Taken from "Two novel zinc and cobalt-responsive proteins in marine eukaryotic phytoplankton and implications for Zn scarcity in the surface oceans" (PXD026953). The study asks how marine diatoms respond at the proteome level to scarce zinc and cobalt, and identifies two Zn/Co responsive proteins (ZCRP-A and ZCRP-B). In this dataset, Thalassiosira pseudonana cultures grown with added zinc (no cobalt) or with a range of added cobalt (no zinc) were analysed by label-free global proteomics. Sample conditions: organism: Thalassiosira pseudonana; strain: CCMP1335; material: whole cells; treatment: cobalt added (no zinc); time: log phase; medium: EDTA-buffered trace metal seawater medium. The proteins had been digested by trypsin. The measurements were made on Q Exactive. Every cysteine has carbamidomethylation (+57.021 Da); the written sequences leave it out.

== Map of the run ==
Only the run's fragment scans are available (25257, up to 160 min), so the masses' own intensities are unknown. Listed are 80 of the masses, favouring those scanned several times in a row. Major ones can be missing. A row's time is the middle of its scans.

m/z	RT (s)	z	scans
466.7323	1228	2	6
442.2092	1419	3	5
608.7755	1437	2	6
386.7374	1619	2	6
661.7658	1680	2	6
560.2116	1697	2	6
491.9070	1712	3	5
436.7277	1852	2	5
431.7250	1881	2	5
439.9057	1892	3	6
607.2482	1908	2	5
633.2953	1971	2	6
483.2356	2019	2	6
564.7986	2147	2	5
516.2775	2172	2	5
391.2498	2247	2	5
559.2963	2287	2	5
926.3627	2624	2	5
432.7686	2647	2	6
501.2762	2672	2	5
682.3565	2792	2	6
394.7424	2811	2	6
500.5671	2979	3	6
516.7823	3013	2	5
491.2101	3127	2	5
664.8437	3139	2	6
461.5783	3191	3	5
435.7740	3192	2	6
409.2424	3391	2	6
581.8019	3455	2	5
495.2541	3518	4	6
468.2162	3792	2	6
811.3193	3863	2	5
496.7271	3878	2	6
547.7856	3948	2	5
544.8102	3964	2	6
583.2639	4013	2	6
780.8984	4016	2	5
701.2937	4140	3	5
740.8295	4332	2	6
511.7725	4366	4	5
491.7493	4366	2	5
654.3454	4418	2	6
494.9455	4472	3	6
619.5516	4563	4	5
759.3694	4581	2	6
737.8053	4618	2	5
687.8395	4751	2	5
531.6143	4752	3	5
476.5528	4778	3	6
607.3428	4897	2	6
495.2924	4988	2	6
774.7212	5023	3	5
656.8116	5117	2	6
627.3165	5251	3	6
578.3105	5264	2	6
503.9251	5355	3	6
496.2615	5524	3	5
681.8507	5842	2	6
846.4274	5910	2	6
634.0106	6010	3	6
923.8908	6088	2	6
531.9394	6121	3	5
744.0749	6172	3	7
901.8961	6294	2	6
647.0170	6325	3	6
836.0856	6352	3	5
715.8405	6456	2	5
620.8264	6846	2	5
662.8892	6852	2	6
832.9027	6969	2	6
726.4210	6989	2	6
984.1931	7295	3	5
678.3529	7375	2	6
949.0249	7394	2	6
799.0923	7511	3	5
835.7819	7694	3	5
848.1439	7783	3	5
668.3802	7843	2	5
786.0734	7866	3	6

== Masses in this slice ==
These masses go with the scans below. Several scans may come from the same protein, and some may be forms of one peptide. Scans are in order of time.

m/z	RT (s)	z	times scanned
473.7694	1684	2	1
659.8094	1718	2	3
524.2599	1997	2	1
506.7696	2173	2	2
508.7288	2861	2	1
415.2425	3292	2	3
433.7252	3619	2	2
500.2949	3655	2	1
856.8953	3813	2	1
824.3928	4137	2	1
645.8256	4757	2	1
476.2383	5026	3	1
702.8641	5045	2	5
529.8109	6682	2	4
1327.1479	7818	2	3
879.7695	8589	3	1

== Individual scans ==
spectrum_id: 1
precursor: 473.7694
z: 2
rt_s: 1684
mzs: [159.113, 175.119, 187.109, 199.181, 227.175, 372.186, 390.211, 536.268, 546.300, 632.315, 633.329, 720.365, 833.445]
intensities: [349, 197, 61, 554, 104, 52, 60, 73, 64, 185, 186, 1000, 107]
Explained peaks:
| m/z | ion |
|---|---|
| 175.119 | y1 +R |
| 390.211 | y3 +SQ |
| 546.300 | y5 +GV |
| 633.329 | y6 +S |
| 720.365 | y7 +S |
| 833.445 | y8 +L |
| 227.175 | b2 +IL |
| 199.181 | a2 |
| 159.113 | int. VS-CO |
| 187.109 | int. VS |
| 372.186 | int. GVSQ |
Candidates: {"ILSSGVSQR": "highly likely"}

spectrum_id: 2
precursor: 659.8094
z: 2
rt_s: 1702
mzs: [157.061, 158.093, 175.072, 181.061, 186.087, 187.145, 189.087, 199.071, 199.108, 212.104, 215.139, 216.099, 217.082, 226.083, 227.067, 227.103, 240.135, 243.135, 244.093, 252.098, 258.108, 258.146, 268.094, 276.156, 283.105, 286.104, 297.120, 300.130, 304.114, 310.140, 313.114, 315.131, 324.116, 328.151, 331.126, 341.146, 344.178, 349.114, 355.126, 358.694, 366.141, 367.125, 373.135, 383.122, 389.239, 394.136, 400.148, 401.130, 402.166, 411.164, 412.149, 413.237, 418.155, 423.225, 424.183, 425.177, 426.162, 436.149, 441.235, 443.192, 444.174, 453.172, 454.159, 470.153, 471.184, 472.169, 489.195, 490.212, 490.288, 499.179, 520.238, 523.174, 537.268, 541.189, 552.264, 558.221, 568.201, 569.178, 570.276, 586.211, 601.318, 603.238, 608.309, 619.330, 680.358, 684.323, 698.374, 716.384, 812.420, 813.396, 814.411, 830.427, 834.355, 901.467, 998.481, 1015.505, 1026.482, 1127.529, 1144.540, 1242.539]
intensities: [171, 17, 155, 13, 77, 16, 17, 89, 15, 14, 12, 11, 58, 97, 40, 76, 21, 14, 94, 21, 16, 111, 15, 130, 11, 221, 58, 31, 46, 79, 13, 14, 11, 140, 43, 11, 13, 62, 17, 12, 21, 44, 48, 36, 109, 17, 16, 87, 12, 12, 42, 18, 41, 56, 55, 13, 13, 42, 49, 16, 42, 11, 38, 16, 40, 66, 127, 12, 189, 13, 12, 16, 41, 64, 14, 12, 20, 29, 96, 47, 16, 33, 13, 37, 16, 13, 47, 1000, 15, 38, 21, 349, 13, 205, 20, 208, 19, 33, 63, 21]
Explained peaks:
| m/z | ion |
|---|---|
| 276.156 | y2 +EK |
| 389.239 | y3 +I |
| 490.288 | y4 +T |
| 619.330 | y5 +E |
| 716.384 | y6 +P |
| 358.694 | y6++ |
| 830.427 | y7 +N |
| 901.467 | y8 +A |
| 1015.505 | y9 +N |
| 1144.540 | y10 +E |
| 175.072 | b2 +SS |
| 304.114 | b3 +E |
| 418.155 | b4 +N |
| 489.195 | b5 +A |
| 603.238 | b6 +N |
| 258.146 | y2-H2O |
| 601.318 | y5-H2O |
| 698.374 | y6-H2O |
| 812.420 | y7-H2O |
| 813.396 | y7-NH3 |
| 998.481 | y9-NH3 |
| 1127.529 | y10-NH3 |
| 157.061 | b2-H2O |
| 286.104 | b3-H2O |
| 400.148 | b4-H2O |
| 401.130 | b4-NH3 |
| 471.184 | b5-H2O |
| 472.169 | b5-NH3 |
| 586.211 | b6-NH3 |
| 158.093 | int. NA-CO |
| 186.087 | int. NA |
| 187.145 | int. TI-CO |
| 189.087 | int. SE-CO |
| 199.071 | int. SE-H2O |
| 199.108 | int. PE-CO |
| 212.104 | int. NP |
| 215.139 | int. TI |
| 216.099 | int. EN-CO |
| 217.082 | int. SE |
| 226.083 | int. EN-H2O |
| 227.103 | int. PE |
| 243.135 | int. IE |
| 244.093 | int. EN |
| 297.120 | int. ENA-H2O |
| 300.130 | int. NAN |
| 310.140 | int. PET-H2O |
| 313.114 | int. SEN-H2O |
| 315.131 | int. ENA |
| 328.151 | int. PET |
| 331.126 | int. SEN |
| 341.146 | int. NPE |
| 402.166 | int. SENA |
| 441.235 | int. PETI |
| 570.276 | int. PETIE |
Candidates: {"SSENANPETIEK": "almost certain"}

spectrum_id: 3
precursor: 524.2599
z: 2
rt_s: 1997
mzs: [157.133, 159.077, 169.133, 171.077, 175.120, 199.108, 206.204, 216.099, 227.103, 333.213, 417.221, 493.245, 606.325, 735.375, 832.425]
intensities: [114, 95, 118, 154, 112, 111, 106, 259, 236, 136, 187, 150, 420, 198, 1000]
Explained peaks:
| m/z | ion |
|---|---|
| 333.213 | y3 +SVK |
| 493.245 | y4 +C |
| 606.325 | y5 +I |
| 735.375 | y6 +E |
| 832.425 | y7 +P |
| 216.099 | b2 +TN |
| 199.108 | int. PE-CO |
| 227.103 | int. PE |
Candidates: {"TNPEICSVK": "almost certain"}

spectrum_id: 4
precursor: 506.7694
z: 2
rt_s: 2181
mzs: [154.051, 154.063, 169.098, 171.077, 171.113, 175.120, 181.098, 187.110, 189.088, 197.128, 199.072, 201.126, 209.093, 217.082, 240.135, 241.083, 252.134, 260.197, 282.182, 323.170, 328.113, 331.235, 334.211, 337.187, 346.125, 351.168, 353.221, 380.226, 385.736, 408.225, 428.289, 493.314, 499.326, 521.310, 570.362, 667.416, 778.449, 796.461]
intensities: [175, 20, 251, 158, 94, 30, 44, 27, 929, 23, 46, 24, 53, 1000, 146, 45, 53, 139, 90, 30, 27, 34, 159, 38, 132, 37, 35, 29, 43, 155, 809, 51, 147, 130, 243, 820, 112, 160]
Explained peaks:
| m/z | ion |
|---|---|
| 260.197 | y2 +IK |
| 331.235 | y3 +A |
| 428.289 | y4 +P |
| 499.326 | y5 +A |
| 570.362 | y6 +A |
| 667.416 | y7 +P |
| 334.211 | y7++ |
| 796.461 | y8 +E |
| 217.082 | b2 +SE |
| 346.125 | b3 +E |
| 778.449 | y8-H2O |
| 199.072 | b2-H2O |
| 328.113 | b3-H2O |
| 189.088 | a2 |
| 169.098 | int. PA |
| 240.135 | int. PAA |
| 282.182 | int. PAI |
| 337.187 | int. PAAP |
| 353.221 | int. APAI |
| 408.225 | int. PAAPA |
| 521.310 | int. PAAPAI |
Candidates: {"SEEPAAPAIK": "almost certain"}

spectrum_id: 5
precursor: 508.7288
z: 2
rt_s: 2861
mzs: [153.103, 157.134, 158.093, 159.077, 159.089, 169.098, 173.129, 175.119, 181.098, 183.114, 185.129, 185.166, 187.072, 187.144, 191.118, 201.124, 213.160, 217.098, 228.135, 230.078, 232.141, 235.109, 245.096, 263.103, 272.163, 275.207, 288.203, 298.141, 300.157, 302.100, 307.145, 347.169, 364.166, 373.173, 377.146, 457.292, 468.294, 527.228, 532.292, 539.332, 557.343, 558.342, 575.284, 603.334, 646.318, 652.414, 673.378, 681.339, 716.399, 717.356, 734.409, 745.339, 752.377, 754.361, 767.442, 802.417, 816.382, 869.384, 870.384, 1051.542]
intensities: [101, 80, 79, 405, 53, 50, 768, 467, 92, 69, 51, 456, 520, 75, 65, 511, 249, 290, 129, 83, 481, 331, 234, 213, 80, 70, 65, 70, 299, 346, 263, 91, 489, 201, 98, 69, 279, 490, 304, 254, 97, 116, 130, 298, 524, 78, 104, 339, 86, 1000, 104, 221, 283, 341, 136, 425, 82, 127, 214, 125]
Explained peaks:
| m/z | ion |
|---|---|
| 307.145 | y2 +CK |
| 364.166 | y3 +G |
| 527.228 | y4 +Y |
| 754.361 | y6 +NL |
| 869.384 | y7 +D |
| 263.103 | b2 +FD |
| 377.146 | b3 +N |
| 245.096 | b2-H2O |
| 235.109 | a2 |
Candidates: {"FDNLYGCK": "almost certain"}

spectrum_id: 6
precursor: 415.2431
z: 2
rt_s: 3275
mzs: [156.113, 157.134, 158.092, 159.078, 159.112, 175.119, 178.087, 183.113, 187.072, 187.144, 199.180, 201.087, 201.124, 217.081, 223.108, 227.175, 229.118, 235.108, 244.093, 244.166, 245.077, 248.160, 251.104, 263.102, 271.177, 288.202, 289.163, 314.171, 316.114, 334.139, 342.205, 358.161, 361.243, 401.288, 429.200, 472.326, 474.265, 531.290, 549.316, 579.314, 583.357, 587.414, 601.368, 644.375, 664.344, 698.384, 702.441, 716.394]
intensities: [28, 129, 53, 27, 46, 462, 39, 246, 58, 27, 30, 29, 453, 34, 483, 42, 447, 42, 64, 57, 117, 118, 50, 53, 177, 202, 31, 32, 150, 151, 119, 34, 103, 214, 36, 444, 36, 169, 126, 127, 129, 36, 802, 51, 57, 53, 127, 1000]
Explained peaks:
| m/z | ion |
|---|---|
| 175.119 | y1 +R |
| 288.202 | y2 +L |
| 401.288 | y3 +L |
| 472.326 | y4 +A |
| 601.368 | y5 +E |
| 716.394 | y6 +D |
| 229.118 | b2 +ID |
| 358.161 | b3 +E |
| 429.200 | b4 +A |
| 158.092 | y1-NH3 |
| 271.177 | y2-NH3 |
| 583.357 | y5-H2O |
| 698.384 | y6-H2O |
| 201.124 | a2 |
| 199.180 | int. LL-CO |
| 201.087 | int. EA |
| 217.081 | int. DE-CO |
| 227.175 | int. LL |
| 245.077 | int. DE |
| 314.171 | int. EAL |
| 316.114 | int. DEA |
Candidates: {"IDEALLR": "less likely", "LDEAIIR": "less likely", "LDEALLR": "less likely"}
The I/L forms fit the peaks equally well.

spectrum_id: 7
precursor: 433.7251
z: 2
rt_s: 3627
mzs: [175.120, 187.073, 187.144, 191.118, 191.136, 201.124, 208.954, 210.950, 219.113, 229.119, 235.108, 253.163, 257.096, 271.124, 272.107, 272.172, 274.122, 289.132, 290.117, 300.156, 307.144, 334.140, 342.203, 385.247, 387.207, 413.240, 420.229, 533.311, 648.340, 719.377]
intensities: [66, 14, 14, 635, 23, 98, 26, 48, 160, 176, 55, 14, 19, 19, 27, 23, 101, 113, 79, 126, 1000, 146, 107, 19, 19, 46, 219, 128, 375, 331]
Explained peaks:
| m/z | ion |
|---|---|
| 307.144 | y2 +CK |
| 420.229 | y3 +I |
| 533.311 | y4 +L |
| 648.340 | y5 +D |
| 719.377 | y6 +A |
| 219.113 | b2 +FA |
| 334.140 | b3 +D |
| 289.132 | y2-H2O |
| 290.117 | y2-NH3 |
| 191.118 | a2 |
| 187.073 | int. AD |
| 201.124 | int. DL-CO |
| 229.119 | int. DL |
| 274.122 | int. IC |
| 300.156 | int. ADL |
| 342.203 | int. DLI |
| 387.207 | int. LIC |
| 413.240 | int. ADLI |
Candidates: {"FADLICK": "almost certain"}

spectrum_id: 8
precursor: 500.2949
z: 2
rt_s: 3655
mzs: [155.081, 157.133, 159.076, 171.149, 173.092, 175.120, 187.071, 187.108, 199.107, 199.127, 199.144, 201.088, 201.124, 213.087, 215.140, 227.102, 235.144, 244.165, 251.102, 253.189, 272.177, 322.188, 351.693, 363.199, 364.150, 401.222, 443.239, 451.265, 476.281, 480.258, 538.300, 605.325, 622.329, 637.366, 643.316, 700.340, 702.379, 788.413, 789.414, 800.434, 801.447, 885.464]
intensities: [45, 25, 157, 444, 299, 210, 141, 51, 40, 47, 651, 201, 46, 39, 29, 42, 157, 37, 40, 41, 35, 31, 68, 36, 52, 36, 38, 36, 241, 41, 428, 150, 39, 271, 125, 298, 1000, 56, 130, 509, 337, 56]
Explained peaks:
| m/z | ion |
|---|---|
| 175.120 | y1 +R |
| 363.199 | y3 +TS |
| 476.281 | y4 +L |
| 605.325 | y5 +E |
| 702.379 | y6 +P |
| 351.693 | y6++ |
| 801.447 | y7 +V |
| 199.144 | b2 +VV |
| 171.149 | a2 |
| 199.107 | int. PE-CO |
| 215.140 | int. LT |
| 227.102 | int. PE |
Candidates: {"VVVPELTSR": "almost certain"}

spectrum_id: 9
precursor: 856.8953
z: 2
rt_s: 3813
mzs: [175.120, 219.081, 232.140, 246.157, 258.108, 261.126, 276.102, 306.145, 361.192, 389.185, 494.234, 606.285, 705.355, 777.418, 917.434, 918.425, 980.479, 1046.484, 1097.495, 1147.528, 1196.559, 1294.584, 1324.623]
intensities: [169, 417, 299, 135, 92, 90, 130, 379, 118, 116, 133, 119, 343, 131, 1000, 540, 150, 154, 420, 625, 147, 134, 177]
Explained peaks:
| m/z | ion |
|---|---|
| 175.120 | y1 +R |
| 246.157 | y2 +A |
| 606.285 | y6 |
| 705.355 | y7 +V |
| 917.434 | y9 +PD |
| 1046.484 | y10 +E |
| 1147.528 | y11 +T |
| 306.145 | b3 +SAF |
| 261.126 | int. LM[+15.9949] |
Candidates: {"SAFLM[+15.9949]TEPDVASSDAR": "almost certain"}

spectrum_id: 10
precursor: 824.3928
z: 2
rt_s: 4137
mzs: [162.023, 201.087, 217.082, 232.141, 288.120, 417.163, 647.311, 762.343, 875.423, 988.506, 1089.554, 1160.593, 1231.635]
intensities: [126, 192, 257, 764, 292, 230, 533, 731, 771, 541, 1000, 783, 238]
Explained peaks:
| m/z | ion |
|---|---|
| 232.141 | y2 +GR |
| 647.311 | y6 |
| 762.343 | y7 +D |
| 875.423 | y8 +L |
| 988.506 | y9 +L |
| 1089.554 | y10 +T |
| 1160.593 | y11 +A |
| 1231.635 | y12 +A |
| 217.082 | b2 +TD |
| 288.120 | b3 +A |
| 417.163 | b4 +E |
| 201.087 | int. AE |
Candidates: {"TDAEAATLLDSNVDGR": "almost certain"}

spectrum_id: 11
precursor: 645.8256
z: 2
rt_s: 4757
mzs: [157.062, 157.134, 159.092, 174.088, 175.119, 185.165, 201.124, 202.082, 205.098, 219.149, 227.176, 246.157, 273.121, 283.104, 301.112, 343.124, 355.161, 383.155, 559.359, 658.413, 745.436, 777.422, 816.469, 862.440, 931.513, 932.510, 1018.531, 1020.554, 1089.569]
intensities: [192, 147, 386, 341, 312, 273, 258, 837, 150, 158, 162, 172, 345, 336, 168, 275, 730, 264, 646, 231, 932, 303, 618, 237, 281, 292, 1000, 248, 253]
Explained peaks:
| m/z | ion |
|---|---|
| 175.119 | y1 +R |
| 246.157 | y2 +A |
| 559.359 | y5 +TLV |
| 745.436 | y6 +W |
| 816.469 | y7 +A |
| 931.513 | y8 +D |
| 1018.531 | y9 +S |
| 1089.569 | y10 +A |
| 202.082 | b2 +NS |
| 273.121 | b3 +A |
| 343.124 | b4-NH3 |
| 174.088 | a2 |
| 159.092 | Imm-W |
| 932.510 | y8 M+1 |
Candidates: {"NSASDAWTLVAR": "almost certain"}

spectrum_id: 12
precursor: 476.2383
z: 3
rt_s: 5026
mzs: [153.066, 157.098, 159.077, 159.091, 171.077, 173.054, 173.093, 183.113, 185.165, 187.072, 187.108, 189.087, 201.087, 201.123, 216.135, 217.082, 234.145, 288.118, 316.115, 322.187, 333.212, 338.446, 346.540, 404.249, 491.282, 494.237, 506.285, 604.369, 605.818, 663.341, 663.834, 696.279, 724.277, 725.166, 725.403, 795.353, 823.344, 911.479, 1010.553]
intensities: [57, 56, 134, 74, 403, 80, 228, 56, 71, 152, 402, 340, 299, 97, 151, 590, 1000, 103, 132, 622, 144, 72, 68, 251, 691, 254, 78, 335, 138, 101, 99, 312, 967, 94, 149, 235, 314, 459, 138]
Explained peaks:
| m/z | ion |
|---|---|
| 234.145 | y2 +SK |
| 333.212 | y3 +V |
| 404.249 | y4 +A |
| 491.282 | y5 +S |
| 604.369 | y6 +L |
| 911.479 | y9 +GE[+21.9819]V |
| 1010.553 | y10 +V |
| 605.818 | y12++ +AE |
| 663.341 | y13++ +D |
| 217.082 | b2 +TD |
| 288.118 | b3 +A |
| 724.277 | b7 |
| 823.344 | b8 +V |
| 216.135 | y2-H2O |
| 189.087 | a2 |
| 696.279 | a7 |
| 795.353 | a8 |
| 157.098 | int. VG |
| 159.077 | int. SA |
| 173.093 | int. AE-CO |
| 183.113 | int. LS-H2O |
| 187.072 | int. DA |
| 187.108 | int. VS |
| 201.087 | int. AE |
| 201.123 | int. LS |
| 316.115 | int. DAE |
Candidates: {"TDAEVGEVLSAVSK plus a sodium ion in place of a proton (+21.982 Da), site not determined": "highly likely"}

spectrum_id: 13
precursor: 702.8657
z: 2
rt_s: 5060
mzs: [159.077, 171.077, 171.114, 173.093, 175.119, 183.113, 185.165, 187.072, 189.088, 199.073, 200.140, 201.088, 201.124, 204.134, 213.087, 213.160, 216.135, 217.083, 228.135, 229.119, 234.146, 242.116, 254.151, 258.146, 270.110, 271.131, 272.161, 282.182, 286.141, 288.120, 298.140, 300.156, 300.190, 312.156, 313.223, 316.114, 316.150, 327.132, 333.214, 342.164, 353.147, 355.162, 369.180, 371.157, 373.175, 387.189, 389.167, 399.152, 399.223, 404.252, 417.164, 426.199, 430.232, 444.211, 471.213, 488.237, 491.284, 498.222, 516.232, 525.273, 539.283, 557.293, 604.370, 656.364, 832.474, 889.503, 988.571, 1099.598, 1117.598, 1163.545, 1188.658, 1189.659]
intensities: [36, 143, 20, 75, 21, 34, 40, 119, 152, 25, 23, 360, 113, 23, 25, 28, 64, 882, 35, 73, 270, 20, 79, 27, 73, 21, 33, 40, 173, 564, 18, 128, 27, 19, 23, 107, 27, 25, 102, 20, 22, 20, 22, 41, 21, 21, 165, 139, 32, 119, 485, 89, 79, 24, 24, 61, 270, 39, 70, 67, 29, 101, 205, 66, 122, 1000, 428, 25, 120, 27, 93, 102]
Compared with scan 12, this peptide measures about 21.98 Da lighter. The peaks in common include scan 12's b2, b3, y2, y3, y4, y5 and y6. Shifted by that mass: scan 12's y9 to 889.503, y10 to 988.571.
Explained peaks:
| m/z | ion |
|---|---|
| 234.146 | y2 +SK |
| 333.214 | y3 +V |
| 404.252 | y4 +A |
| 491.284 | y5 +S |
| 604.370 | y6 +L |
| 832.474 | y8 +EV |
| 889.503 | y9 +G |
| 988.571 | y10 +V |
| 1188.658 | y12 +AE |
| 217.083 | b2 +TD |
| 288.120 | b3 +A |
| 417.164 | b4 +E |
| 516.232 | b5 +V |
| 216.135 | y2-H2O |
| 1099.598 | y11-H2O |
| 199.073 | b2-H2O |
| 270.110 | b3-H2O |
| 399.152 | b4-H2O |
| 498.222 | b5-H2O |
| 189.088 | a2 |
| 389.167 | a4 |
| 488.237 | a5 |
| 159.077 | int. SA |
| 171.114 | int. AV |
| 173.093 | int. AE-CO |
| 183.113 | int. LS-H2O |
| 185.165 | int. VL-CO |
| 187.072 | int. DA |
| 201.088 | int. AE |
| 201.124 | int. LS |
| 213.160 | int. VL |
| 229.119 | int. EV |
| 254.151 | int. LSA-H2O |
| 258.146 | int. SAV |
| 272.161 | int. LSA |
| 286.141 | int. EVG |
| 300.156 | int. AEV |
| 316.114 | int. DAE |
| 399.223 | int. GEVL |
| 1189.659 | y12 M+1 |
Candidates: {"TDAEVGEVLSAVSK": "almost certain"}

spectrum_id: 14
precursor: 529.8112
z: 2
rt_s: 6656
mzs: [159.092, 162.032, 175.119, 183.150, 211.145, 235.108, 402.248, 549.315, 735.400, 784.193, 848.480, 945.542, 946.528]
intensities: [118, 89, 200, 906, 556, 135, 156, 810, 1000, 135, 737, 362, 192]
Explained peaks:
| m/z | ion |
|---|---|
| 175.119 | y1 +R |
| 402.248 | y3 +LN |
| 549.315 | y4 +F |
| 735.400 | y5 +W |
| 848.480 | y6 +L |
| 945.542 | y7 +P |
| 211.145 | b2 +IP |
| 183.150 | a2 |
| 159.092 | Imm-W |
Candidates: {"IPLWFLNR": "almost certain"}

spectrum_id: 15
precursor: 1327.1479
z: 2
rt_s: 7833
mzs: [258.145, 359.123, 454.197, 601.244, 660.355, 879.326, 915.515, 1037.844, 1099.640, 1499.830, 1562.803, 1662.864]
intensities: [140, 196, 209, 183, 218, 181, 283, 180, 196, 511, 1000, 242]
Explained peaks:
| m/z | ion |
|---|---|
| 660.355 | y6 |
| 915.515 | y9 +GVV |
| 1099.640 | y11 +AL |
| 1562.803 | y16 |
| 601.244 | b5 |
| 879.326 | b7 +YD |
| 258.145 | y2-H2O |
| 454.197 | b4-H2O |
Candidates: {"EINDEYDLVGTGM[+15.9949]TALGVVGDLVEK": "highly likely"}

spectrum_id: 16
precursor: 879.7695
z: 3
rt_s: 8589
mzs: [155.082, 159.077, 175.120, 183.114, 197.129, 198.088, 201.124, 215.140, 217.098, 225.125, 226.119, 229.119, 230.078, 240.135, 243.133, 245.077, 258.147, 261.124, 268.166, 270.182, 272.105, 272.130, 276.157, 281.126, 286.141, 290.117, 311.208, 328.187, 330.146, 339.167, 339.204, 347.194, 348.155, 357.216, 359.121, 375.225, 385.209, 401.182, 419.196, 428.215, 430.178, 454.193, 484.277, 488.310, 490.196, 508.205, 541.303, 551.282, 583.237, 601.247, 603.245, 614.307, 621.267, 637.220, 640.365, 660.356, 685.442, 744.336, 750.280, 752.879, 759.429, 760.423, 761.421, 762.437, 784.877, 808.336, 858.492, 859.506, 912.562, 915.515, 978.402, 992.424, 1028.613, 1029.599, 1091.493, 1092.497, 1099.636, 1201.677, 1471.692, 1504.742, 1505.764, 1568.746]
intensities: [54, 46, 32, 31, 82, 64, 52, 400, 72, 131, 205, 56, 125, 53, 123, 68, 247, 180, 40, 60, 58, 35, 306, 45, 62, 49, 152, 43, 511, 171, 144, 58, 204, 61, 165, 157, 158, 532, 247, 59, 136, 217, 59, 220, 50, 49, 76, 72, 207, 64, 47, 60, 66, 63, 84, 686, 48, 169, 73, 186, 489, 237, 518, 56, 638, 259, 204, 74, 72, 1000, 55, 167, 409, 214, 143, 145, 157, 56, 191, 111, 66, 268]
Relative to scan 15, this peptide measures about 15.99 Da lighter. The peaks in common include scan 15's b5, y6, y9 and y11.
Explained peaks:
| m/z | ion |
|---|---|
| 276.157 | y2 +EK |
| 375.225 | y3 +V |
| 488.310 | y4 +L |
| 660.356 | y6 +GD |
| 759.429 | y7 +V |
| 858.492 | y8 +V |
| 915.515 | y9 +G |
| 1028.613 | y10 +L |
| 1099.636 | y11 +A |
| 243.133 | b2 +EI |
| 601.247 | b5 +NDE |
| 992.424 | b8 +YDL |
| 1091.493 | b9 +V |
| 258.147 | y2-H2O |
| 357.216 | y3-H2O |
| 225.125 | b2-H2O |
| 339.167 | b3-H2O |
| 454.193 | b4-H2O |
| 583.237 | b5-H2O |
| 215.140 | a2 |
| 159.077 | int. GT |
| 201.124 | int. DL-CO |
| 229.119 | int. DL |
| 230.078 | int. ND |
| 245.077 | int. DE |
| 270.182 | int. LVG |
| 272.105 | int. TGM-H2O |
| 286.141 | int. GDL |
| 290.117 | int. TGM |
| 328.187 | int. DLV |
| 359.121 | int. NDE |
| 385.209 | int. DLVG |
| 1092.497 | b9 M+1 |
Candidates: {"EINDEYDLVGTGMTALGVVGDLVEK": "almost certain"}

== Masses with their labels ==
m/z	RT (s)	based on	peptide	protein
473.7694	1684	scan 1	ILSSGVSQR	Isocitrate lyase (B5YMH1)
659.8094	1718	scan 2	SSENANPETIEK	Uncharacterized protein (B8LCK9)
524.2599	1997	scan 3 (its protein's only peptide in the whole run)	TNPEICSVK	Mesencephalic astrocyte-derived neurotrophic factor homolog (B8BWT8) (rests on one peptide)
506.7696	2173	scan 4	SEEPAAPAIK	Uncharacterized protein (B8LCK9)
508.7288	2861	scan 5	FDNLYGCK	AHC3
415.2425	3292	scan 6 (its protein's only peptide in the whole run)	IDEALLR (I or L uncertain)	Vesicle-fusing ATPase (B8LDE3) (rests on one peptide)
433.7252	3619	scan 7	FADLICK	RS18
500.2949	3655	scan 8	VVVPELTSR	ACD2
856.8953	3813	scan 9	SAFLM[+15.9949]TEPDVASSDAR	ACD2
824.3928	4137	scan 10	TDAEAATLLDSNVDGR	Isocitrate lyase (B5YMH1)
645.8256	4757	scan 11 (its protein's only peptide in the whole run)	NSASDAWTLVAR	Expansin-like EG45 domain-containing protein (B8LEH9) (rests on one peptide)
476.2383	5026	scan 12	TDAEVGEVLSAVSK plus a sodium ion in place of a proton (+21.982 Da), site not determined	Uncharacterized protein (B8LCK9)
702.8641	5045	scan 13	TDAEVGEVLSAVSK	Uncharacterized protein (B8LCK9)
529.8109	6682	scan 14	IPLWFLNR	RS18
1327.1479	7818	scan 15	EINDEYDLVGTGM[+15.9949]TALGVVGDLVEK	Uncharacterized protein (B8LCK9)
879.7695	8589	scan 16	EINDEYDLVGTGMTALGVVGDLVEK	Uncharacterized protein (B8LCK9)

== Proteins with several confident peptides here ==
- Scans 1 and 10: 2 peptides of Isocitrate lyase (THAPS_35523, B5YMH1, Thalassiosira pseudonana). These scans cover residues 242-257 and 312-320 of its 541 residues.
- Scans 2, 4, 12, 13, 15 and 16: 4 peptides of Uncharacterized protein (THAPSDRAFT_10417, B8LCK9, Thalassiosira pseudonana). These scans cover residues 35-44, 90-103, 138-149 and 163-187 of its 219 residues.
- Scans 7 and 14: 2 peptides of RS18, ribosomal protein 18 40S small ribosomal subunit (RS18, B8BTA9, Thalassiosira pseudonana). These scans cover residues 42-48 and 81-88 of its 146 residues.
- Scans 8 and 9: 2 peptides of ACYL-COA dehydrogenase (ACD2, B8LE08, Thalassiosira pseudonana). These scans cover residues 85-100 and 312-320 of its 380 residues.